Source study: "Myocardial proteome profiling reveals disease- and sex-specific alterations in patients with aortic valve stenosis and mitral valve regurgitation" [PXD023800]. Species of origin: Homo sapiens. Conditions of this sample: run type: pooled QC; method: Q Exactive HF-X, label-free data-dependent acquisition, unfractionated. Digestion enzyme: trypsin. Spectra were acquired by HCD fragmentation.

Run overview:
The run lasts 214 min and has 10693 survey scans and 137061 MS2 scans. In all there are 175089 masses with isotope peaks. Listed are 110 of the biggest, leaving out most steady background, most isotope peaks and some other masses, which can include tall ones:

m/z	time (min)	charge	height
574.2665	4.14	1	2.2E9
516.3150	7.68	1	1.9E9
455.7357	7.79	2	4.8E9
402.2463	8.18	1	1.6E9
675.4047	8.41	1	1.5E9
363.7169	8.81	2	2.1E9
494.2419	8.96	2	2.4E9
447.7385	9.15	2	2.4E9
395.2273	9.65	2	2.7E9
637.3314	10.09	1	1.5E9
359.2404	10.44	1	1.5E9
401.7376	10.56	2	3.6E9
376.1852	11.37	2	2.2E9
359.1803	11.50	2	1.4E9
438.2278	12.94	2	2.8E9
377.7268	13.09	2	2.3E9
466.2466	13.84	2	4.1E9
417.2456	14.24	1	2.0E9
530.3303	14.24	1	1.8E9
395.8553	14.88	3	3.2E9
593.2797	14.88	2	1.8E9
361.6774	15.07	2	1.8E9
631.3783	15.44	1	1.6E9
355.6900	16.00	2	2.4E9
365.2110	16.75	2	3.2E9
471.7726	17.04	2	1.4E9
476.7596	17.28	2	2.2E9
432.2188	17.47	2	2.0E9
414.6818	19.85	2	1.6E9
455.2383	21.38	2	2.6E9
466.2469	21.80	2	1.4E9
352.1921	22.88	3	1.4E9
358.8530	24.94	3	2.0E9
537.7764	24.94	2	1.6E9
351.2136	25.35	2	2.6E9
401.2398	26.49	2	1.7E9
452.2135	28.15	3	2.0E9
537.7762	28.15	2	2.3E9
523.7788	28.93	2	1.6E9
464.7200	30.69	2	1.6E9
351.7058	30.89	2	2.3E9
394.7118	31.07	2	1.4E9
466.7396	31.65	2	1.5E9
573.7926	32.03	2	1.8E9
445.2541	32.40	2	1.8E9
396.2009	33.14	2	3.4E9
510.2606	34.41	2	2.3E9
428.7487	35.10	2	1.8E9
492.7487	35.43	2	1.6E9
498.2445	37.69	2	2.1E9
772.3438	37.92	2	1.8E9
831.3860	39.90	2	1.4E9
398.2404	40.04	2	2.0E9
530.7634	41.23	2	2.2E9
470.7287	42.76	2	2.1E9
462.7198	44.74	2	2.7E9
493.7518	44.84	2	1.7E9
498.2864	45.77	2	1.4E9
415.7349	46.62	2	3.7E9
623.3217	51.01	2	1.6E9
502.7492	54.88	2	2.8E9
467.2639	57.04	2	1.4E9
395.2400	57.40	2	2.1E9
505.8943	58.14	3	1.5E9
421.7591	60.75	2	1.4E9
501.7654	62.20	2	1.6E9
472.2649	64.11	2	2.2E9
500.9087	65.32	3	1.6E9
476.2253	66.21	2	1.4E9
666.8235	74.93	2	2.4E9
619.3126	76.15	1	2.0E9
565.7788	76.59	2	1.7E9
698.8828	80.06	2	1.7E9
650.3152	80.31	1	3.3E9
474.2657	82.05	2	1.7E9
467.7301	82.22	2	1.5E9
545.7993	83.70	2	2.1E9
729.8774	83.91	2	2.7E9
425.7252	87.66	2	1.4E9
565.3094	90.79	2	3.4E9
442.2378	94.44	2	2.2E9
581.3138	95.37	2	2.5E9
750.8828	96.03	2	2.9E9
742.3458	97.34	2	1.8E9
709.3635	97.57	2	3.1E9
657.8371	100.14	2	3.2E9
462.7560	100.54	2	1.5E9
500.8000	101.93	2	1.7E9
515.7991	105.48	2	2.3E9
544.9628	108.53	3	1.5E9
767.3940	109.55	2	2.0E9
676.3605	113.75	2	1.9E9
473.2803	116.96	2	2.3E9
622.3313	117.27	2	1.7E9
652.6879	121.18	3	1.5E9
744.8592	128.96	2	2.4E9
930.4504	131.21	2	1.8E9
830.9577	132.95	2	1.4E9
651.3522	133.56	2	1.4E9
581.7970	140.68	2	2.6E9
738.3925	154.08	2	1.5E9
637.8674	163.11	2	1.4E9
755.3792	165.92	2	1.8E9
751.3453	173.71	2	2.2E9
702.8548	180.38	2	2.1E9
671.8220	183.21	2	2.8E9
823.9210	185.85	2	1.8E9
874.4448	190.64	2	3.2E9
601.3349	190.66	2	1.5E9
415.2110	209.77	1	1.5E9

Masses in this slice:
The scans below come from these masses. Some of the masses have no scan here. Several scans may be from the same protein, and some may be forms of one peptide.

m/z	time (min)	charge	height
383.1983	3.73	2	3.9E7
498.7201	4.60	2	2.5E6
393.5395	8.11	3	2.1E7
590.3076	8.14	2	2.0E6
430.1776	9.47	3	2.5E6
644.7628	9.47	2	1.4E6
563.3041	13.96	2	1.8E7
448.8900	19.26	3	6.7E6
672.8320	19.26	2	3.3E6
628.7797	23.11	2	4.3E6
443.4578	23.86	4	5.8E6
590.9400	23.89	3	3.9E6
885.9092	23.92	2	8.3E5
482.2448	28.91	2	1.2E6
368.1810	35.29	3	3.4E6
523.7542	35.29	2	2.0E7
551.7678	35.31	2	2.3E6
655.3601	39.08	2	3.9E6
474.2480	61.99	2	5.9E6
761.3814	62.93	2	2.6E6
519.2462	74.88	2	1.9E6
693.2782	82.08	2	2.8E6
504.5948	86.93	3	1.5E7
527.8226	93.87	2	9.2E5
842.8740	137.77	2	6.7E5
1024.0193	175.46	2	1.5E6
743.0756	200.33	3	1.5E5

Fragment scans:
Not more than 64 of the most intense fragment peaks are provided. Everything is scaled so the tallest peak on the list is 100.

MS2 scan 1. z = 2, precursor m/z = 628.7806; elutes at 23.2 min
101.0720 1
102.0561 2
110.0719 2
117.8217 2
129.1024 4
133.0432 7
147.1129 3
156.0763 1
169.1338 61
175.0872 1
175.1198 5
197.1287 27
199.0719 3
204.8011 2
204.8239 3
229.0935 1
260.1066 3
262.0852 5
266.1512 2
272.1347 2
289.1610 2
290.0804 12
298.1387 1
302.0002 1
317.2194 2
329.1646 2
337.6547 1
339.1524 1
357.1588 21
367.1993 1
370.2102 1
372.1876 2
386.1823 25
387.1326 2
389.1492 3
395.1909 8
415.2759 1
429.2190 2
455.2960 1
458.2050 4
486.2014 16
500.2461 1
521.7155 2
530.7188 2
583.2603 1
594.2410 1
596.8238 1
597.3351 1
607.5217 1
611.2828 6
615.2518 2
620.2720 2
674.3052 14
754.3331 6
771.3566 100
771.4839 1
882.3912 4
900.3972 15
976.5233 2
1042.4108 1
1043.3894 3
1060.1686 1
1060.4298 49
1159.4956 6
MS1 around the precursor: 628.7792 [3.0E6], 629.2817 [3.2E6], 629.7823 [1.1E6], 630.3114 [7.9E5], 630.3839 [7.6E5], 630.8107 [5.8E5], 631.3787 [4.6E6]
Ion assignments: 101.0720: Imm-Q, 102.0561: Imm-E, 133.0432: Imm-C(cam), 169.1338: a2, 175.1198: y1, 197.1287: b2, 260.1066: internal VC[Carbamidomethyl], 262.0852: internal C[Carbamidomethyl]E-CO, 272.1347: y2-NH3, 289.1610: y2, 290.0804: internal C[Carbamidomethyl]E, 329.1646: a3, 337.6547: y5 2+, 339.1524: b3-H2O, 357.1588: b3, 386.1823: y6 2+, 387.1326: internal C[Carbamidomethyl]EP, 389.1492: internal VC[Carbamidomethyl]E, 458.2050: a4, 486.2014: b4, 521.7155: y8-H2O 2+, 530.7188: y8 2+, 583.2603: b5, 620.2720: precursor-NH3 2+, 674.3052: y5, 754.3331: y6-NH3, 771.3566: y6, 882.3912: y7-H2O, 900.3972: y7, 1042.4108: y8-H2O, 1060.4298: y8, 1159.4956: y9
Candidates:
#1 PVC[Carbamidomethyl]EPPC[Carbamidomethyl]QNR	confident

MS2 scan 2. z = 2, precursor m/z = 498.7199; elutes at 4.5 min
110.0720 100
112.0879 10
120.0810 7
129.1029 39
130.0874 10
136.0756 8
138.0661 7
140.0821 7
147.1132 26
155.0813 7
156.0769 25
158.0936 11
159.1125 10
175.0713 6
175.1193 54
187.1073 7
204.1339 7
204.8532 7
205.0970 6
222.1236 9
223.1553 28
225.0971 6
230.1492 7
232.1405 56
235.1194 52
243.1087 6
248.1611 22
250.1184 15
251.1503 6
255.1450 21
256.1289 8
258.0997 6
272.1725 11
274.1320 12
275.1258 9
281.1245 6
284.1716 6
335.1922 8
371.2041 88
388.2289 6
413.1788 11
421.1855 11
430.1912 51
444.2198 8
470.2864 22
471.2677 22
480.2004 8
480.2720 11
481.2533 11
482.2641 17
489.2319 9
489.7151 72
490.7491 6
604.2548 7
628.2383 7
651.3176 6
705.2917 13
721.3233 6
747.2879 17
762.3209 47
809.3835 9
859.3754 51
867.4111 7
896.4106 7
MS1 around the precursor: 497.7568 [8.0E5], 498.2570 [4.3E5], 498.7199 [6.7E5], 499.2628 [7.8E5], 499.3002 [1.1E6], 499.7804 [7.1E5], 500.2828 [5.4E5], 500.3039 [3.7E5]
Ion assignments: 110.0720: Imm-H, 112.0879: Imm-R-NH3, 155.0813: internal PG, 158.0936: y1-NH3, 175.1193: y1, 232.1405: y2, 235.1194: b2, 256.1289: internal PGT, 274.1320: b3-H2O, 421.1855: y8-H2O 2+, 430.1912: y8 2+, 444.2198: y4, 489.7151: precursor-H2O 2+, 604.2548: y5, 628.2383: internal PGTC[Carbamidomethyl]PD, 747.2879: b7-H2O, 762.3209: y7, 859.3754: y8
Candidates:
#1 HPGTC[Carbamidomethyl]PDGR	confident

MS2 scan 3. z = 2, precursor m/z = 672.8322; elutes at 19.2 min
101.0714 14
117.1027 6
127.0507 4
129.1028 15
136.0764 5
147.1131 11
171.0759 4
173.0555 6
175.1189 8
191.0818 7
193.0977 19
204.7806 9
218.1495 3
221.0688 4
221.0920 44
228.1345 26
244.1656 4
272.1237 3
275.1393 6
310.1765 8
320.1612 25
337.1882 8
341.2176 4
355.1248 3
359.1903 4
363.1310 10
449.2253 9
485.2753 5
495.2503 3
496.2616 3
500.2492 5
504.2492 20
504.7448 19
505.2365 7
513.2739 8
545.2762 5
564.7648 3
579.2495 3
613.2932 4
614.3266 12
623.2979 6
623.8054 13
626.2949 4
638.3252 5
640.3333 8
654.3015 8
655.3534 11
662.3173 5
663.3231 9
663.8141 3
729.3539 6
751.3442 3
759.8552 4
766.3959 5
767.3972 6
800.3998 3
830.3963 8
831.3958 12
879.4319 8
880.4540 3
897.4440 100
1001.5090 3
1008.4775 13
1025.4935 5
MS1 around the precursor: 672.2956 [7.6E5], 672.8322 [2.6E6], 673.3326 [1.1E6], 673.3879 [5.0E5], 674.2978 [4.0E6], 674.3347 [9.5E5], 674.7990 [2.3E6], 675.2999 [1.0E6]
Ion assignments: 101.0714: Imm-Q, 129.1028: y1-H2O, 136.0764: Imm-Y, 147.1131: y1, 193.0977: a2, 218.1495: y2, 221.0920: b2, 228.1345: internal VQ, 320.1612: b3, 449.2253: y9 2+, 504.2492: y10-H2O 2+, 504.7448: y10-NH3 2+, 513.2739: y5, 545.2762: b5, 579.2495: internal PADTGH, 614.3266: y6, 729.3539: y7, 879.4319: y9-H2O, 897.4440: y9, 1008.4775: y10-NH3, 1025.4935: y10
Candidates:
#1 GYVQPADTGHTAK	confident

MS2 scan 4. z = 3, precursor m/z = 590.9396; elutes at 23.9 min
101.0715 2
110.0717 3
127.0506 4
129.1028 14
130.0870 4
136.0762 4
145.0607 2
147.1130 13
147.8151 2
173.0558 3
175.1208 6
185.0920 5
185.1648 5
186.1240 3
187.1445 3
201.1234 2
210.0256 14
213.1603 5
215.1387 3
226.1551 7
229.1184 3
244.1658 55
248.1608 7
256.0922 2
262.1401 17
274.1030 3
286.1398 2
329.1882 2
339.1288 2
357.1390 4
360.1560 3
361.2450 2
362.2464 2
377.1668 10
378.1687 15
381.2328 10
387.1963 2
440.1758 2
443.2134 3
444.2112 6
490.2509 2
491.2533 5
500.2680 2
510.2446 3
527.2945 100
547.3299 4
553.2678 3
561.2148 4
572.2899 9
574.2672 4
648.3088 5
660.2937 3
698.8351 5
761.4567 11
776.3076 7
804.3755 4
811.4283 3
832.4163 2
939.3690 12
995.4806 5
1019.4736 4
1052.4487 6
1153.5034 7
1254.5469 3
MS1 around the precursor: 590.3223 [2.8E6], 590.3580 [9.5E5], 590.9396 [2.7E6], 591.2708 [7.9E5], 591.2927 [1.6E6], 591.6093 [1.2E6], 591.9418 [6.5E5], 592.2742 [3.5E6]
Ion assignments: 101.0715: Imm-Q, 110.0717: Imm-H, 129.1028: y1-H2O, 130.0870: y1-NH3, 136.0762: Imm-Y, 145.0607: a2, 147.1130: y1, 173.0558: b2, 226.1551: y2-H2O, 244.1658: y2, 256.0922: b3-H2O, 274.1030: b3, 357.1390: b4-H2O, 553.2678: y5, 648.3088: y12 2+, 698.8351: y13 2+, 804.3755: y8, 1019.4736: y10
Candidates:
#1 GDTTTLYSQGGHGHDPK	confident

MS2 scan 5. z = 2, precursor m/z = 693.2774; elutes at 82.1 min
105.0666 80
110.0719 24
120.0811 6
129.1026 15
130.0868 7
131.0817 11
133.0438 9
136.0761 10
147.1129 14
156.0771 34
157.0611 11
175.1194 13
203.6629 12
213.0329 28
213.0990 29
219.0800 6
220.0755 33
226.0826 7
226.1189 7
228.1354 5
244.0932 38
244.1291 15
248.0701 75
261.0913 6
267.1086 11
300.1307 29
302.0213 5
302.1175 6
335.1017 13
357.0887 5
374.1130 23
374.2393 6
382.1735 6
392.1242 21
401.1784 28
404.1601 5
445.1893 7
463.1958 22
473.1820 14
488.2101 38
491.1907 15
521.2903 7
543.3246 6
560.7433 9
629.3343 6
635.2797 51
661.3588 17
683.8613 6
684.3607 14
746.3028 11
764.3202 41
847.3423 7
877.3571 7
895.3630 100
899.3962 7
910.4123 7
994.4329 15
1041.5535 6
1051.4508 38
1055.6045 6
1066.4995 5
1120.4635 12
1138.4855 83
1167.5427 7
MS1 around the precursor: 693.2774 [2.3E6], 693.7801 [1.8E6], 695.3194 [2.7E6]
Ion assignments: 110.0719: Imm-H, 120.0811: Imm-F, 133.0438: Imm-C(cam), 156.0771: y1, 213.0990: y2, 220.0755: a2, 226.1189: internal SGV-H2O, 244.1291: internal SGV, 248.0701: b2, 261.0913: internal ME, 300.1307: y3, 335.1017: b3, 374.1130: b4-H2O, 392.1242: b4, 401.1784: y4, 404.1601: internal C[Carbamidomethyl]SGV, 463.1958: a5, 473.1820: b5-H2O, 488.2101: y5, 491.1907: b5, 560.7433: y11-H2O 2+, 635.2797: y6, 764.3202: y7, 877.3571: y8-H2O, 895.3630: y8, 994.4329: y9, 1051.4508: y10, 1138.4855: y11
Candidates:
#1 SC[Carbamidomethyl]SGVMEFSTSGH	confident

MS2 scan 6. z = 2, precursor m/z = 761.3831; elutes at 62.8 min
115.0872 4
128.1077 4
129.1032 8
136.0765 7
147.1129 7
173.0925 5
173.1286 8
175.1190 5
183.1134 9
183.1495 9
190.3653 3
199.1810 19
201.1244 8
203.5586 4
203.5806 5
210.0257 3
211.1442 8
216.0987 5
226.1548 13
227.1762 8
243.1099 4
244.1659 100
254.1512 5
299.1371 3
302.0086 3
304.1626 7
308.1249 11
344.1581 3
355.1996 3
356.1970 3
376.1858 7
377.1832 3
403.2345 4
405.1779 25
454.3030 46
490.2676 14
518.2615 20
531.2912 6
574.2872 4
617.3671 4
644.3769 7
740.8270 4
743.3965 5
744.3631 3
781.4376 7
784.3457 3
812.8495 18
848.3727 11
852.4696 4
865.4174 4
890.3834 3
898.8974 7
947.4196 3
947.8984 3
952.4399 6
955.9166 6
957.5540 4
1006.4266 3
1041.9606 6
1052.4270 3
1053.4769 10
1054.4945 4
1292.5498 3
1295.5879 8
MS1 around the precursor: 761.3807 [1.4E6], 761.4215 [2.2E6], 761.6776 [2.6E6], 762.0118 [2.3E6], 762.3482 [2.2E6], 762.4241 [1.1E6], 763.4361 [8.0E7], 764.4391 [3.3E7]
Ion assignments: 129.1032: y1-H2O, 136.0765: Imm-Y, 147.1129: y1, 199.1810: a2, 216.0987: internal SAG, 226.1548: y2-H2O, 227.1762: b2, 243.1099: internal GGQ, 244.1659: y2, 344.1581: internal GGQT, 574.2872: y6, 848.3727: y8-NH3, 952.4399: y9, 1053.4769: y10, 1295.5879: y13
Candidates:
#1 LLGGQTSYQSAGDPK	confident

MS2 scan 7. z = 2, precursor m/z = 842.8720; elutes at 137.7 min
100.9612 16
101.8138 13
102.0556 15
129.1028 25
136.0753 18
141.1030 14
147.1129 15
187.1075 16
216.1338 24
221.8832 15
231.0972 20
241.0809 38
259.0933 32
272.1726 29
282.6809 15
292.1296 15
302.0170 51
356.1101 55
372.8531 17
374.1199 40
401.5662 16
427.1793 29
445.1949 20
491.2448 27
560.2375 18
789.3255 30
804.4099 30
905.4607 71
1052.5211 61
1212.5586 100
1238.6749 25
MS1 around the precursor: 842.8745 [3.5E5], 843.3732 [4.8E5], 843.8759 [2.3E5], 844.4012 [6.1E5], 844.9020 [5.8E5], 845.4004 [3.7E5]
Ion assignments: 102.0556: a1, 129.1028: y1-H2O, 147.1129: y1, 216.1338: y2-H2O, 231.0972: a2, 241.0809: b2-H2O, 259.0933: b2, 356.1101: b3-H2O, 374.1199: b3, 491.2448: y4, 804.4099: y7, 905.4607: y8, 1052.5211: y9, 1212.5586: y10
Candidates:
#1 EEDVC[Carbamidomethyl]FTEALEQSK	confident

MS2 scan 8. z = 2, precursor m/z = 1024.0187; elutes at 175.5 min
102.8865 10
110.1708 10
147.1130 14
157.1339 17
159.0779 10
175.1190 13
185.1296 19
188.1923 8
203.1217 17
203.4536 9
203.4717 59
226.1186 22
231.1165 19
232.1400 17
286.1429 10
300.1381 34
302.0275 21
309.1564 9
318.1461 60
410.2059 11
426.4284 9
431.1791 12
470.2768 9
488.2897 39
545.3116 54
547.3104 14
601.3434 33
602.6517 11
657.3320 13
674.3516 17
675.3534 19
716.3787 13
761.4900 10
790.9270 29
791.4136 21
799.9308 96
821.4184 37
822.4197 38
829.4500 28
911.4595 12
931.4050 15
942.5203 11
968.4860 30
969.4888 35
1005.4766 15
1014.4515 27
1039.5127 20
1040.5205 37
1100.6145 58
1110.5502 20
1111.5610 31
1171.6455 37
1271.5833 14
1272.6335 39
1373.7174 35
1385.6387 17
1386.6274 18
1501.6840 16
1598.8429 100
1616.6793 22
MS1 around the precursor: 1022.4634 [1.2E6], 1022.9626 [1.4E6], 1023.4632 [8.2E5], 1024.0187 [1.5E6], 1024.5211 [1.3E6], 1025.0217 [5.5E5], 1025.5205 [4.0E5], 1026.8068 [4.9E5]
Ion assignments: 159.0779: internal GT, 175.1190: y1, 203.1217: a2, 226.1186: internal PQ, 231.1165: b2, 232.1400: y2, 300.1381: b3-H2O, 318.1461: b3, 431.1791: b4-H2O, 601.3434: y6, 716.3787: y7, 790.9270: y16-H2O 2+, 791.4136: y16-NH3 2+, 799.9308: y16 2+, 829.4500: y8, 942.5203: y9, 1100.6145: y11, 1171.6455: y12, 1373.7174: y14, 1598.8429: y16
Candidates:
#1 MVSMPQTTAGTILDGVNVGR	confident
Likely also present: LATGSDDNC[Carbamidomethyl]AAFFEGPPFK/2 at m/z 1022.46, with 147.1130: y1, 185.1296: b2, 488.2897: y4, 545.3116: y5, 674.3516: y6, 821.4184: y7, 968.4860: y8

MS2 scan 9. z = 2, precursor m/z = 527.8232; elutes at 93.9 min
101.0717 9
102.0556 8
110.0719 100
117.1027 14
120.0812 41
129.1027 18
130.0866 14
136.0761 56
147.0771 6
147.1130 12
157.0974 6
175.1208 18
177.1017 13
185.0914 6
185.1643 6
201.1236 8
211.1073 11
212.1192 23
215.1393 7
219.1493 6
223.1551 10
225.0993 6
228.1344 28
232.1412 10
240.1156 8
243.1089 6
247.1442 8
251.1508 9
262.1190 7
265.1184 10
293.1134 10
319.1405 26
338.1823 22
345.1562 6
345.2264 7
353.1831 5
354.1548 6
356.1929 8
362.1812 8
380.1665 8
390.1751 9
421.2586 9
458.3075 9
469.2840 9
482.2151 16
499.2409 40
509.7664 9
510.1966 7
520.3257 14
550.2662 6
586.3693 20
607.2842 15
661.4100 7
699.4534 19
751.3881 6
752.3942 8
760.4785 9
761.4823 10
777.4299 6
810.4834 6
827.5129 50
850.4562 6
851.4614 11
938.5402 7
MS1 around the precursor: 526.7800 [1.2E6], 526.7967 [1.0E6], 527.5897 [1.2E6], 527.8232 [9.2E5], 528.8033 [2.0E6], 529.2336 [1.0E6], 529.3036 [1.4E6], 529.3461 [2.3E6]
Ion assignments: 101.0717: Imm-Q, 175.1208: y1, 211.1073: b2-NH3, 228.1344: b2, 232.1412: y2, 338.1823: b3-H2O, 345.2264: y3, 356.1929: b3, 458.3075: y4, 469.2840: b4, 586.3693: y5, 699.4534: y6, 810.4834: y7-NH3, 827.5129: y7, 938.5402: y8-NH3
Candidates:
#1 VQQIQLLGR	confident

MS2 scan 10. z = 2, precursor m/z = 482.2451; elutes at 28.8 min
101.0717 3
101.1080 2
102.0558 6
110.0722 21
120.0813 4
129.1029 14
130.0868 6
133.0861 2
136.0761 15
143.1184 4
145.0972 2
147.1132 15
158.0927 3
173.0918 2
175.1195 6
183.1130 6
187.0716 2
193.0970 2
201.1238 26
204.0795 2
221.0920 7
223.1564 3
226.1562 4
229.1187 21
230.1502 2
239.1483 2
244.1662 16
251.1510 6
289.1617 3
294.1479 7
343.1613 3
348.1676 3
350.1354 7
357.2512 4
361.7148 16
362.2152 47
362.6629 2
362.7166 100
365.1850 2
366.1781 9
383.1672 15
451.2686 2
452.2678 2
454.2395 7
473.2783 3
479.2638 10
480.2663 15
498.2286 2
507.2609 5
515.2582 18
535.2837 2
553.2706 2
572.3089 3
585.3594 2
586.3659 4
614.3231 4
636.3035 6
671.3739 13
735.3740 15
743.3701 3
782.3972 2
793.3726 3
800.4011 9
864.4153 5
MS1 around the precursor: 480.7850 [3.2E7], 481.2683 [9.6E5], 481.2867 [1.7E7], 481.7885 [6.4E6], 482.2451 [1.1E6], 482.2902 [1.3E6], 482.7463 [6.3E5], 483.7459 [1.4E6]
Ion assignments: 101.1080: Imm-K, 102.0558: Imm-E, 129.1029: y1-H2O, 130.0868: y1-NH3, 147.1132: y1, 201.1238: a2, 229.1187: b2, 230.1502: y2-CH4SO, 294.1479: y2, 507.2609: y4, 572.3089: y5-CH4SO, 636.3035: y5, 671.3739: y6-CH4SO, 735.3740: y6, 864.4153: y7
Candidates:
#1 VEVENVM[Oxidation]K	confident

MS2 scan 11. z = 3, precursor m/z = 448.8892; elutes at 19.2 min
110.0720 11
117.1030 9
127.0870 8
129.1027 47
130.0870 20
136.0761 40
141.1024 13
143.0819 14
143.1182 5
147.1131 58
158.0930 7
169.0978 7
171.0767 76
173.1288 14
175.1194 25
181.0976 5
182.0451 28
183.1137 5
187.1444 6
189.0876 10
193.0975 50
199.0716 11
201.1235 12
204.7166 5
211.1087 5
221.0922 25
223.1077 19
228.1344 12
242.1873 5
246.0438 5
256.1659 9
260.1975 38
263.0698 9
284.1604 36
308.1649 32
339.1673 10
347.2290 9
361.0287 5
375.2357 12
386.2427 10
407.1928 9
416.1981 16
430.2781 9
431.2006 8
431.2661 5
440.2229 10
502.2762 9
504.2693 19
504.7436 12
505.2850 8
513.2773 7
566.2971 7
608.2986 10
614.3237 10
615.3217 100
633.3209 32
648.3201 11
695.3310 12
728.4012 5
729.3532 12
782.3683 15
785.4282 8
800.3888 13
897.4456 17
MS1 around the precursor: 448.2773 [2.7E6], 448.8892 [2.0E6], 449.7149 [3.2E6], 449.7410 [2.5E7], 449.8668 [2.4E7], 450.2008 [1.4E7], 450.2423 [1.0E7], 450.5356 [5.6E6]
Same neutral mass as scan 3, at another charge and at about the same time. The peaks in common include that scan's b2, y1, y5, y6, y7 and y9.
Ion assignments: 110.0720: Imm-H, 129.1027: y1-H2O, 130.0870: y1-NH3, 136.0761: Imm-Y, 147.1131: y1, 193.0975: a2, 201.1235: y2-NH3, 221.0922: b2, 440.2229: y9-H2O 2+, 504.7436: y10-NH3 2+, 513.2773: y5, 614.3237: y6, 729.3532: y7, 800.3888: y8, 897.4456: y9
Candidates:
#1 GYVQPADTGHTAK	confident

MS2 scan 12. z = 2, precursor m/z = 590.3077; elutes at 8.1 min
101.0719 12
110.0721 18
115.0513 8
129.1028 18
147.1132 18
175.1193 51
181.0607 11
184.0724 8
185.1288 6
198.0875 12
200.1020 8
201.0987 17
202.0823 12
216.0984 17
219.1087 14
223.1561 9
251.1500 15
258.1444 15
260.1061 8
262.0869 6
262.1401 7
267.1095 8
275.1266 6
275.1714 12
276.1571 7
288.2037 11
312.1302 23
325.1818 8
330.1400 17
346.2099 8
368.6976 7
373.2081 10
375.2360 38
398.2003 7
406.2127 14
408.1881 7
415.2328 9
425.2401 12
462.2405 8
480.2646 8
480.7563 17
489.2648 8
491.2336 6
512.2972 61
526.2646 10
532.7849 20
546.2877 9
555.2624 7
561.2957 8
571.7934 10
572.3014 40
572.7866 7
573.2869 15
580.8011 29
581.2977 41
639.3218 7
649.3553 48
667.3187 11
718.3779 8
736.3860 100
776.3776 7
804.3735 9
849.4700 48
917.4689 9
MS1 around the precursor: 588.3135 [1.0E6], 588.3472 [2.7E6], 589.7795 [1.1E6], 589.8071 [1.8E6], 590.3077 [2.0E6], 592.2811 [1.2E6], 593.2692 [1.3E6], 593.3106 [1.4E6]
Ion assignments: 101.0719: Imm-Q, 110.0721: Imm-H, 115.0513: b2, 175.1193: y1, 184.0724: b3-H2O, 198.0875: internal SQ-H2O, 202.0823: b3, 216.0984: internal SQ, 275.1266: internal HH, 288.2037: y2, 312.1302: b4-H2O, 325.1818: y5 2+, 330.1400: b4, 368.6976: y6 2+, 375.2360: y3, 425.2401: y7 2+, 480.2646: y8-H2O 2+, 480.7563: y8-NH3 2+, 489.2648: y8 2+, 512.2972: y4, 532.7849: y9 2+, 561.2957: y10 2+, 580.8011: precursor-H2O 2+, 581.2977: precursor-NH3 2+, 639.3218: a7, 649.3553: y5, 667.3187: b7, 718.3779: y6-H2O, 736.3860: y6, 776.3776: a8, 804.3735: b8, 849.4700: y7
Candidates:
#1 GGSQLSHHSLR as its M+1 isotope	confident

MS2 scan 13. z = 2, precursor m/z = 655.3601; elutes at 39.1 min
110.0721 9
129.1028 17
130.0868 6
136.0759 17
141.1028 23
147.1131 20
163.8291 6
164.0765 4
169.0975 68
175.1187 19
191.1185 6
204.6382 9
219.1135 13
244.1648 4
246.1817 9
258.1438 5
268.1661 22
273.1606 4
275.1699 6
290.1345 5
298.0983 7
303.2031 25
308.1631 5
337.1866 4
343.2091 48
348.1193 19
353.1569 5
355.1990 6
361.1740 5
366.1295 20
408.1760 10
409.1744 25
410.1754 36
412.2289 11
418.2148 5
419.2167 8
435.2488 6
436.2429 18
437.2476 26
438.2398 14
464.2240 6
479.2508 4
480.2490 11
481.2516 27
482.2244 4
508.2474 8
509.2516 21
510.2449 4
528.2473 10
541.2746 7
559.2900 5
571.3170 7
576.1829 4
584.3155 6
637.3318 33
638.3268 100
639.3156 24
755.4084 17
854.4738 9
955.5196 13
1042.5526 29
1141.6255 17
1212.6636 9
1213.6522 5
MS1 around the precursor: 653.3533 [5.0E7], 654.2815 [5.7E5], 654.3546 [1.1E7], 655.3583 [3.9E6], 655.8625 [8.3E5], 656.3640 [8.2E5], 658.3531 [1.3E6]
Ion assignments: 110.0721: Imm-H, 129.1028: y1-H2O, 130.0868: y1-NH3, 141.1028: a2, 147.1131: y1, 169.0975: b2, 258.1438: y2-NH3, 268.1661: b3, 275.1699: y2, 337.1866: b4-H2O, 355.1990: b4, 412.2289: y3, 438.2398: b5-H2O, 541.2746: y4, 571.3170: y10 2+, 637.3318: y5-NH3, 755.4084: y6, 854.4738: y7, 955.5196: y8, 1042.5526: y9, 1141.6255: y10, 1212.6636: y11
Candidates:
#1 PAVSTVTLEHQK	confident

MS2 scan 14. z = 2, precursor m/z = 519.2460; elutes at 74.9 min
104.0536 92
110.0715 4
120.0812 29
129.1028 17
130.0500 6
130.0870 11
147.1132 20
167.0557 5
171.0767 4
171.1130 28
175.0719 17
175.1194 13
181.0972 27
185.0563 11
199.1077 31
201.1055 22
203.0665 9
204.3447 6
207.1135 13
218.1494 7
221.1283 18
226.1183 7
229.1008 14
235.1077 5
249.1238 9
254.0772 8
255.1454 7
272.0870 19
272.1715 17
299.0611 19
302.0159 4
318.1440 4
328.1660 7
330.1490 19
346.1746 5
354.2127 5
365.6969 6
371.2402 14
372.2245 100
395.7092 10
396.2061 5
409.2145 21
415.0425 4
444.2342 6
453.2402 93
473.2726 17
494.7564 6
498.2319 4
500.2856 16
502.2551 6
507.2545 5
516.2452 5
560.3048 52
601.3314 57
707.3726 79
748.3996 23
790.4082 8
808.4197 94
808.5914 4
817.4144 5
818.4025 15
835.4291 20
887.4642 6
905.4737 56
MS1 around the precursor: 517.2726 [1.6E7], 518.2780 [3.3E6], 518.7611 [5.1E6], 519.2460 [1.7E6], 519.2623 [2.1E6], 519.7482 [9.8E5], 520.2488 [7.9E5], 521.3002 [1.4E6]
Ion assignments: 120.0812: Imm-F, 175.0719: a2, 175.1194: y1, 185.0563: b2-H2O, 203.0665: b2, 255.1454: y2-NH3, 272.0870: b3-H2O, 272.1715: y2, 354.2127: y3-NH3, 365.6969: y6-H2O 2+, 371.2402: y3, 409.2145: y7-H2O 2+, 500.2856: y4, 601.3314: y5, 748.3996: y6, 817.4144: y7-H2O, 818.4025: y7-NH3, 835.4291: y7
Candidates:
#1 DSSFTEVPR	probable

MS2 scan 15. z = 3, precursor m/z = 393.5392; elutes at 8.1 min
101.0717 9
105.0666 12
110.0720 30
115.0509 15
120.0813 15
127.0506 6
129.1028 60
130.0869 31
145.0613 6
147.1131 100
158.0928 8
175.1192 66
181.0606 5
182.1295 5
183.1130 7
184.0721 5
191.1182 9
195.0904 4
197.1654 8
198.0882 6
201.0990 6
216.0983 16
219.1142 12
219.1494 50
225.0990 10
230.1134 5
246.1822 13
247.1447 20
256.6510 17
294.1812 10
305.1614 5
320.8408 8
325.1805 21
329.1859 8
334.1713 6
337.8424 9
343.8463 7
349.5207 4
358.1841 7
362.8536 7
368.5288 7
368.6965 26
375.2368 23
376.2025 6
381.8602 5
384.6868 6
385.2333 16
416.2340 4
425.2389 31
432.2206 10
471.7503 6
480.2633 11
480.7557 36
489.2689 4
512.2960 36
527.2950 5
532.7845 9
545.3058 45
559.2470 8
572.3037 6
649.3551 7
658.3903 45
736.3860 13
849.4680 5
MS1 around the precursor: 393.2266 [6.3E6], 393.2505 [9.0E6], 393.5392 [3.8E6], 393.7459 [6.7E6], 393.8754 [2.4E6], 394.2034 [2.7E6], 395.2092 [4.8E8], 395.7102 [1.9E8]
Ion assignments: 101.0717: Imm-Q, 110.0720: Imm-H, 115.0509: b2, 158.0928: y1-NH3, 175.1192: y1, 184.0721: b3-H2O, 256.6510: y4 2+, 325.1805: y5 2+, 368.6965: y6 2+, 375.2368: y3, 416.2340: y7-H2O 2+, 425.2389: y7 2+, 480.2633: y8-H2O 2+, 480.7557: y8-NH3 2+, 489.2689: y8 2+, 512.2960: y4, 532.7845: y9 2+, 649.3551: y5, 736.3860: y6, 849.4680: y7
Candidates:
#1 GGSQLSHHSLR	confident

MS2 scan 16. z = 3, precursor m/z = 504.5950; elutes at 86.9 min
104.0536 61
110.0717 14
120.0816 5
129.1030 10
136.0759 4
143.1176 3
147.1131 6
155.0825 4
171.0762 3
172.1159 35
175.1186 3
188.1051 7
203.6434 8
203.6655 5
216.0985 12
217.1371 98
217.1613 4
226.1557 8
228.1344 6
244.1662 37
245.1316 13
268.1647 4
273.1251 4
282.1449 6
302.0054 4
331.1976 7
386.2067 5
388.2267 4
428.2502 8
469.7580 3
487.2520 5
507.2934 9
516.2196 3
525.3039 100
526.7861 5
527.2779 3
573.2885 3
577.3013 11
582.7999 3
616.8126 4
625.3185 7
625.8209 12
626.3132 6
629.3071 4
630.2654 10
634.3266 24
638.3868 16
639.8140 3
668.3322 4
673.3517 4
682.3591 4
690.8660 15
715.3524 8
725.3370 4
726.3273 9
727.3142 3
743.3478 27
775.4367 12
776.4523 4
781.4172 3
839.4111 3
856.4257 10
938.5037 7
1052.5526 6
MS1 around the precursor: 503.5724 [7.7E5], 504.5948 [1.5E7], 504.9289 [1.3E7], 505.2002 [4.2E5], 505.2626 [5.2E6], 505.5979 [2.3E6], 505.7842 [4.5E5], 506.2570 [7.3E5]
Ion assignments: 104.0536: Imm-M, 110.0717: Imm-H, 129.1030: y1-H2O, 136.0759: Imm-Y, 147.1131: y1, 216.0985: internal NT, 217.1371: a2, 226.1557: y2-H2O, 228.1344: internal LN, 244.1662: y2, 245.1316: b2, 282.1449: internal PPS, 331.1976: y3, 388.2267: y7 2+, 428.2502: y4, 469.7580: y8 2+, 507.2934: y5-H2O, 516.2196: internal TNYH, 525.3039: y5, 526.7861: y9 2+, 577.3013: y10 2+, 625.3185: y11-H2O 2+, 634.3266: y11 2+, 638.3868: y6, 682.3591: y12-NH3 2+, 690.8660: y12 2+, 938.5037: y8, 1052.5526: y9
Candidates:
#1 MLNTNYHLPPSPK	confident

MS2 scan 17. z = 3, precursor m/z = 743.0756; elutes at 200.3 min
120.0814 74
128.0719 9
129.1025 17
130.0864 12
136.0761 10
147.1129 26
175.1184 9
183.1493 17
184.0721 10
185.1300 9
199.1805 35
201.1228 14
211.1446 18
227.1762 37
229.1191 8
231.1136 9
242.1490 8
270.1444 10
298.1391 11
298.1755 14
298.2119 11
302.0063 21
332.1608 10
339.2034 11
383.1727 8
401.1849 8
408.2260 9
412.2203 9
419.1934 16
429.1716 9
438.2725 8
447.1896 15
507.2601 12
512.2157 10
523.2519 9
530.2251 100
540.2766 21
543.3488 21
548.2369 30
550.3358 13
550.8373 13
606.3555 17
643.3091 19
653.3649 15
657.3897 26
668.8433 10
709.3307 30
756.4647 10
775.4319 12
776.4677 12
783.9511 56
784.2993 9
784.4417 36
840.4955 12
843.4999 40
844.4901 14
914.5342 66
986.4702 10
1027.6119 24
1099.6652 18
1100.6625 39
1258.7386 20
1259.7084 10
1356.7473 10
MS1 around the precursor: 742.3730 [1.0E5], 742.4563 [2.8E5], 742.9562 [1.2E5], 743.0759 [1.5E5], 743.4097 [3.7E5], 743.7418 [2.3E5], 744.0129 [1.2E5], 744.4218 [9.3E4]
Ion assignments: 120.0814: Imm-F, 129.1025: y1-H2O, 130.0864: y1-NH3, 147.1129: y1, 183.1493: internal LP-CO, 185.1300: internal LA, 201.1228: internal LS, 211.1446: internal LP, 242.1490: internal QL, 298.1755: internal PLS, 412.2203: internal PLSN, 419.1934: a4, 429.1716: b4-H2O, 447.1896: b4, 530.2251: b5-H2O, 540.2766: internal PLSNQ, 543.3488: y5, 548.2369: b5, 643.3091: b6-H2O, 653.3649: internal PLSNQL, 657.3897: y6, 756.4647: y7, 775.4319: y15-NH3 2+, 783.9511: y15 2+, 840.4955: y16 2+, 843.4999: y8, 914.5342: y9, 1027.6119: y10, 1356.7473: y13
Candidates:
#1 [Gln->pyro-Glu]-QSTFTLPLSNQLASVNPSLVK	probable

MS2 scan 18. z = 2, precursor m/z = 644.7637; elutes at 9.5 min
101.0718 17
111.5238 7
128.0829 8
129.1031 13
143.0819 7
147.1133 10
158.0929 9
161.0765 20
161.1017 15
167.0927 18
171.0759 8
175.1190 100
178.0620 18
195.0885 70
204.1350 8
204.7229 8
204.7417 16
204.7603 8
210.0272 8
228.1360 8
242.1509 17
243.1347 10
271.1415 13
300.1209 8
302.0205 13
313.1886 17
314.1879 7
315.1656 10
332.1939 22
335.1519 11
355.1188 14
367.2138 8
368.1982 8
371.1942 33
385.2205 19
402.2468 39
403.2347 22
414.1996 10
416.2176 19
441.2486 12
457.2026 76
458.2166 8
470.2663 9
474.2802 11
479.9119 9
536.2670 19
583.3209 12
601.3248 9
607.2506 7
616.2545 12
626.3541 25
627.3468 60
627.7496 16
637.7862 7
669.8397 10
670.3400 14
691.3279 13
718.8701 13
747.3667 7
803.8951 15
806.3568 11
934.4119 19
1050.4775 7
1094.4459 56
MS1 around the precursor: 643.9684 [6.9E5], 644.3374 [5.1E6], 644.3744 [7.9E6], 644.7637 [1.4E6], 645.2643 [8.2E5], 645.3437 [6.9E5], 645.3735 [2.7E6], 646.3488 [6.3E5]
Ion assignments: 101.0718: Imm-Q, 158.0929: y1-NH3, 167.0927: a2, 175.1190: y1, 195.0885: b2, 335.1519: y2, 355.1188: b3, 607.2506: y9-H2O 2+, 616.2545: y9 2+, 691.3279: y5, 806.3568: y6, 934.4119: y7, 1094.4459: y8
Candidates:
#1 GHC[Carbamidomethyl]QDINEC[Carbamidomethyl]R	confident

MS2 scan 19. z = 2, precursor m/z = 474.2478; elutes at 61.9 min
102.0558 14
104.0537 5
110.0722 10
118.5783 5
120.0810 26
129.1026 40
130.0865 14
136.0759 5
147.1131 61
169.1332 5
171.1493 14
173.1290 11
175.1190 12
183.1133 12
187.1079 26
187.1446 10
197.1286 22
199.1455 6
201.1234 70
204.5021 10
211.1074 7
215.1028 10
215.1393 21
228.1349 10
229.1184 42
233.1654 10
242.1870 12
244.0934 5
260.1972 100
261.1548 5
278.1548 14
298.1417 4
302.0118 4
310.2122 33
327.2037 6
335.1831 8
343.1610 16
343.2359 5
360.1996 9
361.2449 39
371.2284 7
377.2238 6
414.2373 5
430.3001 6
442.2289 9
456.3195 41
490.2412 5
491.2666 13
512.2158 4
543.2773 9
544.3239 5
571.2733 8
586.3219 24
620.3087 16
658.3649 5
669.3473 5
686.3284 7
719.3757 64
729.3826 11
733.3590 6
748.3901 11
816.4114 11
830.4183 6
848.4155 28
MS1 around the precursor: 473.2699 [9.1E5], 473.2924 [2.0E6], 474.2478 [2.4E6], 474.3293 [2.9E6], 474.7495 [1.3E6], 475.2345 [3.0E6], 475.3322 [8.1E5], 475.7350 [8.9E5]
Relative to scan 10, the neutral mass is about 15.99 Da lighter. Shared peaks include that scan's b2 and y1. Shifted by that mass: scan 10's y2 to 278.1548, y4 to 491.2666, y5 to 620.3087, y6 to 719.3757, y7 to 848.4155.
Ion assignments: 102.0558: Imm-E, 104.0537: Imm-M, 129.1026: y1-H2O, 130.0865: y1-NH3, 147.1131: y1, 201.1234: a2, 211.1074: b2-H2O, 229.1184: b2, 278.1548: y2, 343.1610: internal VEN, 360.1996: y3-NH3, 377.2238: y3, 442.2289: internal VENV, 491.2666: y4, 543.2773: a5, 571.2733: b5, 620.3087: y5, 719.3757: y6, 830.4183: y7-H2O, 848.4155: y7
Candidates:
#1 VEVENVMK	confident

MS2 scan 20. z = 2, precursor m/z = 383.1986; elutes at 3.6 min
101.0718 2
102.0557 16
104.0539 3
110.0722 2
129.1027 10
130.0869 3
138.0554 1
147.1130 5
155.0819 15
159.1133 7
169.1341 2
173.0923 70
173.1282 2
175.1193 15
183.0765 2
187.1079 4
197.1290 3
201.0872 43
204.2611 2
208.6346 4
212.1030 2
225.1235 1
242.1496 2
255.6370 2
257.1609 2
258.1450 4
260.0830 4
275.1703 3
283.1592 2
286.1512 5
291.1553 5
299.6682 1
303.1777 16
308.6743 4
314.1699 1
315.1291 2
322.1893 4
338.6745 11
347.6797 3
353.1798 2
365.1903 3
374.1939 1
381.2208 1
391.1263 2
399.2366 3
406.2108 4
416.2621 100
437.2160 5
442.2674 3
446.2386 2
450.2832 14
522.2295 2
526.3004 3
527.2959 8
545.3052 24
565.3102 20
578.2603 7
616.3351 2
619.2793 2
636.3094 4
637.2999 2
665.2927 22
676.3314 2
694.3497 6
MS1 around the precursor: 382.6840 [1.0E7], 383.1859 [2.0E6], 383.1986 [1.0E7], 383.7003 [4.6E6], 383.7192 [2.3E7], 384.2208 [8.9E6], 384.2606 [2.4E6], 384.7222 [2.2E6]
Ion assignments: 102.0557: Imm-E, 173.0923: a2, 175.1193: y1, 183.0765: b2-H2O, 201.0872: b2, 283.1592: y5 2+, 286.1512: y3-NH3, 303.1777: y3, 338.6745: y6-H2O 2+, 347.6797: y6 2+, 374.1939: precursor-H2O 2+, 565.3102: y5, 694.3497: y6
Candidates:
#1 AEVYGAR	likely

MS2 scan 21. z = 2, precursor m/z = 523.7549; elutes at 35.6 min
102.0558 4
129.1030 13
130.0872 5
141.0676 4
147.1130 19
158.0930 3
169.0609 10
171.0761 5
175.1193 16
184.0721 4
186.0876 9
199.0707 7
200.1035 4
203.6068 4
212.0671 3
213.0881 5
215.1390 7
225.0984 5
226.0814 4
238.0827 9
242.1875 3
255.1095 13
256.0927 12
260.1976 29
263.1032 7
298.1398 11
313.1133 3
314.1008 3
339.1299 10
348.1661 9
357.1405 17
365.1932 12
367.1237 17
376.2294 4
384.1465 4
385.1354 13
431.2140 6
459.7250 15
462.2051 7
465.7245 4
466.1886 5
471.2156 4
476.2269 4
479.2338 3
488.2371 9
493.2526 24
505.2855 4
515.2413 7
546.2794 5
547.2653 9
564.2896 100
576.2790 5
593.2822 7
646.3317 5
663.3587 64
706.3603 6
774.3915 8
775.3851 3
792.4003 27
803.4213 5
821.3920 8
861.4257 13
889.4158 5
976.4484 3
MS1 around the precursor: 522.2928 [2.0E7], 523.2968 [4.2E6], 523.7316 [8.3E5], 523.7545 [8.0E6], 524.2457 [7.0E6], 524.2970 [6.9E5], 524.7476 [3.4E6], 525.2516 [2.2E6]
Ion assignments: 102.0558: Imm-E, 129.1030: y1-H2O, 130.0872: y1-NH3, 147.1130: y1, 459.7250: y8 2+, 479.2338: y9-H2O 2+, 488.2371: y9 2+, 515.2413: precursor-NH3 2+, 593.2822: y5, 706.3603: y6, 821.3920: y7
Candidates:
#1 AGPDLTESEK	probable

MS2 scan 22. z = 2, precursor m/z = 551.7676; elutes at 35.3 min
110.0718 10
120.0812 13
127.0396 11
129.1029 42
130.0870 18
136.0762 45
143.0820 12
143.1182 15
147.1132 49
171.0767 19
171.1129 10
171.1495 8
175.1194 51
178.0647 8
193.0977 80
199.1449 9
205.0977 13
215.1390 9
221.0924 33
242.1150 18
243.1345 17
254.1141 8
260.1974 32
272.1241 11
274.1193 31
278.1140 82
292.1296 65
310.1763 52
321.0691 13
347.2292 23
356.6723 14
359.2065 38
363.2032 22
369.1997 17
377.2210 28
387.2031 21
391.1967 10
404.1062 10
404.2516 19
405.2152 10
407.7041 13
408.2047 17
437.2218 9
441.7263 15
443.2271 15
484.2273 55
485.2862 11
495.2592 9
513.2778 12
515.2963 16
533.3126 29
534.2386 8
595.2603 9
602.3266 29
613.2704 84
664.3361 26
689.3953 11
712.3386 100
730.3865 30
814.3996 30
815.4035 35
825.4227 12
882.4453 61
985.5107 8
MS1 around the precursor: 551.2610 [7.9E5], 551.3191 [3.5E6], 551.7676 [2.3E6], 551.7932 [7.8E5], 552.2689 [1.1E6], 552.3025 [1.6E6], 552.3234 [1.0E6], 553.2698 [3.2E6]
Ion assignments: 110.0718: Imm-H, 136.0762: Imm-Y, 143.1182: internal GL-CO, 171.1129: internal GL, 175.1194: y1, 193.0977: a2, 221.0924: b2, 278.1140: b3, 356.6723: y6 2+, 363.2032: a4, 391.1967: b4, 441.7263: y8 2+, 484.2273: y4, 595.2603: y5-H2O, 613.2704: y5, 712.3386: y6, 825.4227: y7, 882.4453: y8
Candidates:
#1 GYGLVEGHDR	confident

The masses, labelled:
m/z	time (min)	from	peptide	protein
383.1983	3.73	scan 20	AEVYGAR (uncertain)	GOPC, if the peptide is right
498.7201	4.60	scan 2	HPGTC[Carbamidomethyl]PDGR	LTBP2
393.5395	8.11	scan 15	GGSQLSHHSLR	SORBS1
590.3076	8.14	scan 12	GGSQLSHHSLR as its M+1 isotope	SORBS1
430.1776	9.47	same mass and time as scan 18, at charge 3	GHC[Carbamidomethyl]QDINEC[Carbamidomethyl]R	LTBP2
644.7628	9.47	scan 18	GHC[Carbamidomethyl]QDINEC[Carbamidomethyl]R	LTBP2
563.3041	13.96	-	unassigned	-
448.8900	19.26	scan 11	GYVQPADTGHTAK	SVIL
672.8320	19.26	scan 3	GYVQPADTGHTAK	SVIL
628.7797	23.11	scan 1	PVC[Carbamidomethyl]EPPC[Carbamidomethyl]QNR	LTBP2
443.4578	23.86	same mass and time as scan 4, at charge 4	GDTTTLYSQGGHGHDPK	LTBP2
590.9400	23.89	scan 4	GDTTTLYSQGGHGHDPK	LTBP2
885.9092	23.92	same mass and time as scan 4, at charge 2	GDTTTLYSQGGHGHDPK	LTBP2
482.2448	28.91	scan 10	VEVENVM[Oxidation]K	SVIL
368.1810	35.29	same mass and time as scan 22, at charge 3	GYGLVEGHDR	SVIL
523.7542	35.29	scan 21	AGPDLTESEK	SORBS1 (or a close relative)
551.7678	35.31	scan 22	GYGLVEGHDR	SVIL
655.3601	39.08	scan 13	PAVSTVTLEHQK	SVIL
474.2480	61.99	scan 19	VEVENVMK	SVIL
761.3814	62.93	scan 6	LLGGQTSYQSAGDPK	SVIL
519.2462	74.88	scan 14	DSSFTEVPR	SVIL
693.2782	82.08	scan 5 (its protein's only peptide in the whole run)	SC[Carbamidomethyl]SGVMEFSTSGH	VDAC3 (rests on one peptide)
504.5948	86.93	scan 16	MLNTNYHLPPSPK	MT-ATP8
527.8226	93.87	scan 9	VQQIQLLGR	GOPC
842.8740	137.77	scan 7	EEDVC[Carbamidomethyl]FTEALEQSK	SVIL
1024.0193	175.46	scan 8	MVSMPQTTAGTILDGVNVGR	SVIL
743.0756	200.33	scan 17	[Gln->pyro-Glu]-QSTFTLPLSNQLASVNPSLVK	LTBP2

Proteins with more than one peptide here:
- Scans 1, 2, 4, 17 and 18: 5 peptides of Latent-transforming growth factor beta-binding protein 2 (LTBP2, Q14767). These scans cover residues 189-198, 376-392, 455-475 and 966-984 of its 1821 residues.
- Scans 3, 6, 7, 8, 10, 11, 13, 14, 19 and 22: 8 peptides of Supervillin (SVIL, O95425). These scans cover residues 236-244, 366-378, 440-453, 480-491, 1041-1048, 1536-1550 and 1715-1744 of its 2214 residues.
- Scans 12, 15 and 21: 2 peptides of Isoform 11 of Sorbin and SH3 domain-containing protein 1 (SORBS1, Q9BX66-11). These scans cover residues 1164-1184 of its 1266 residues. 1 of the peptides could also come from a close relative.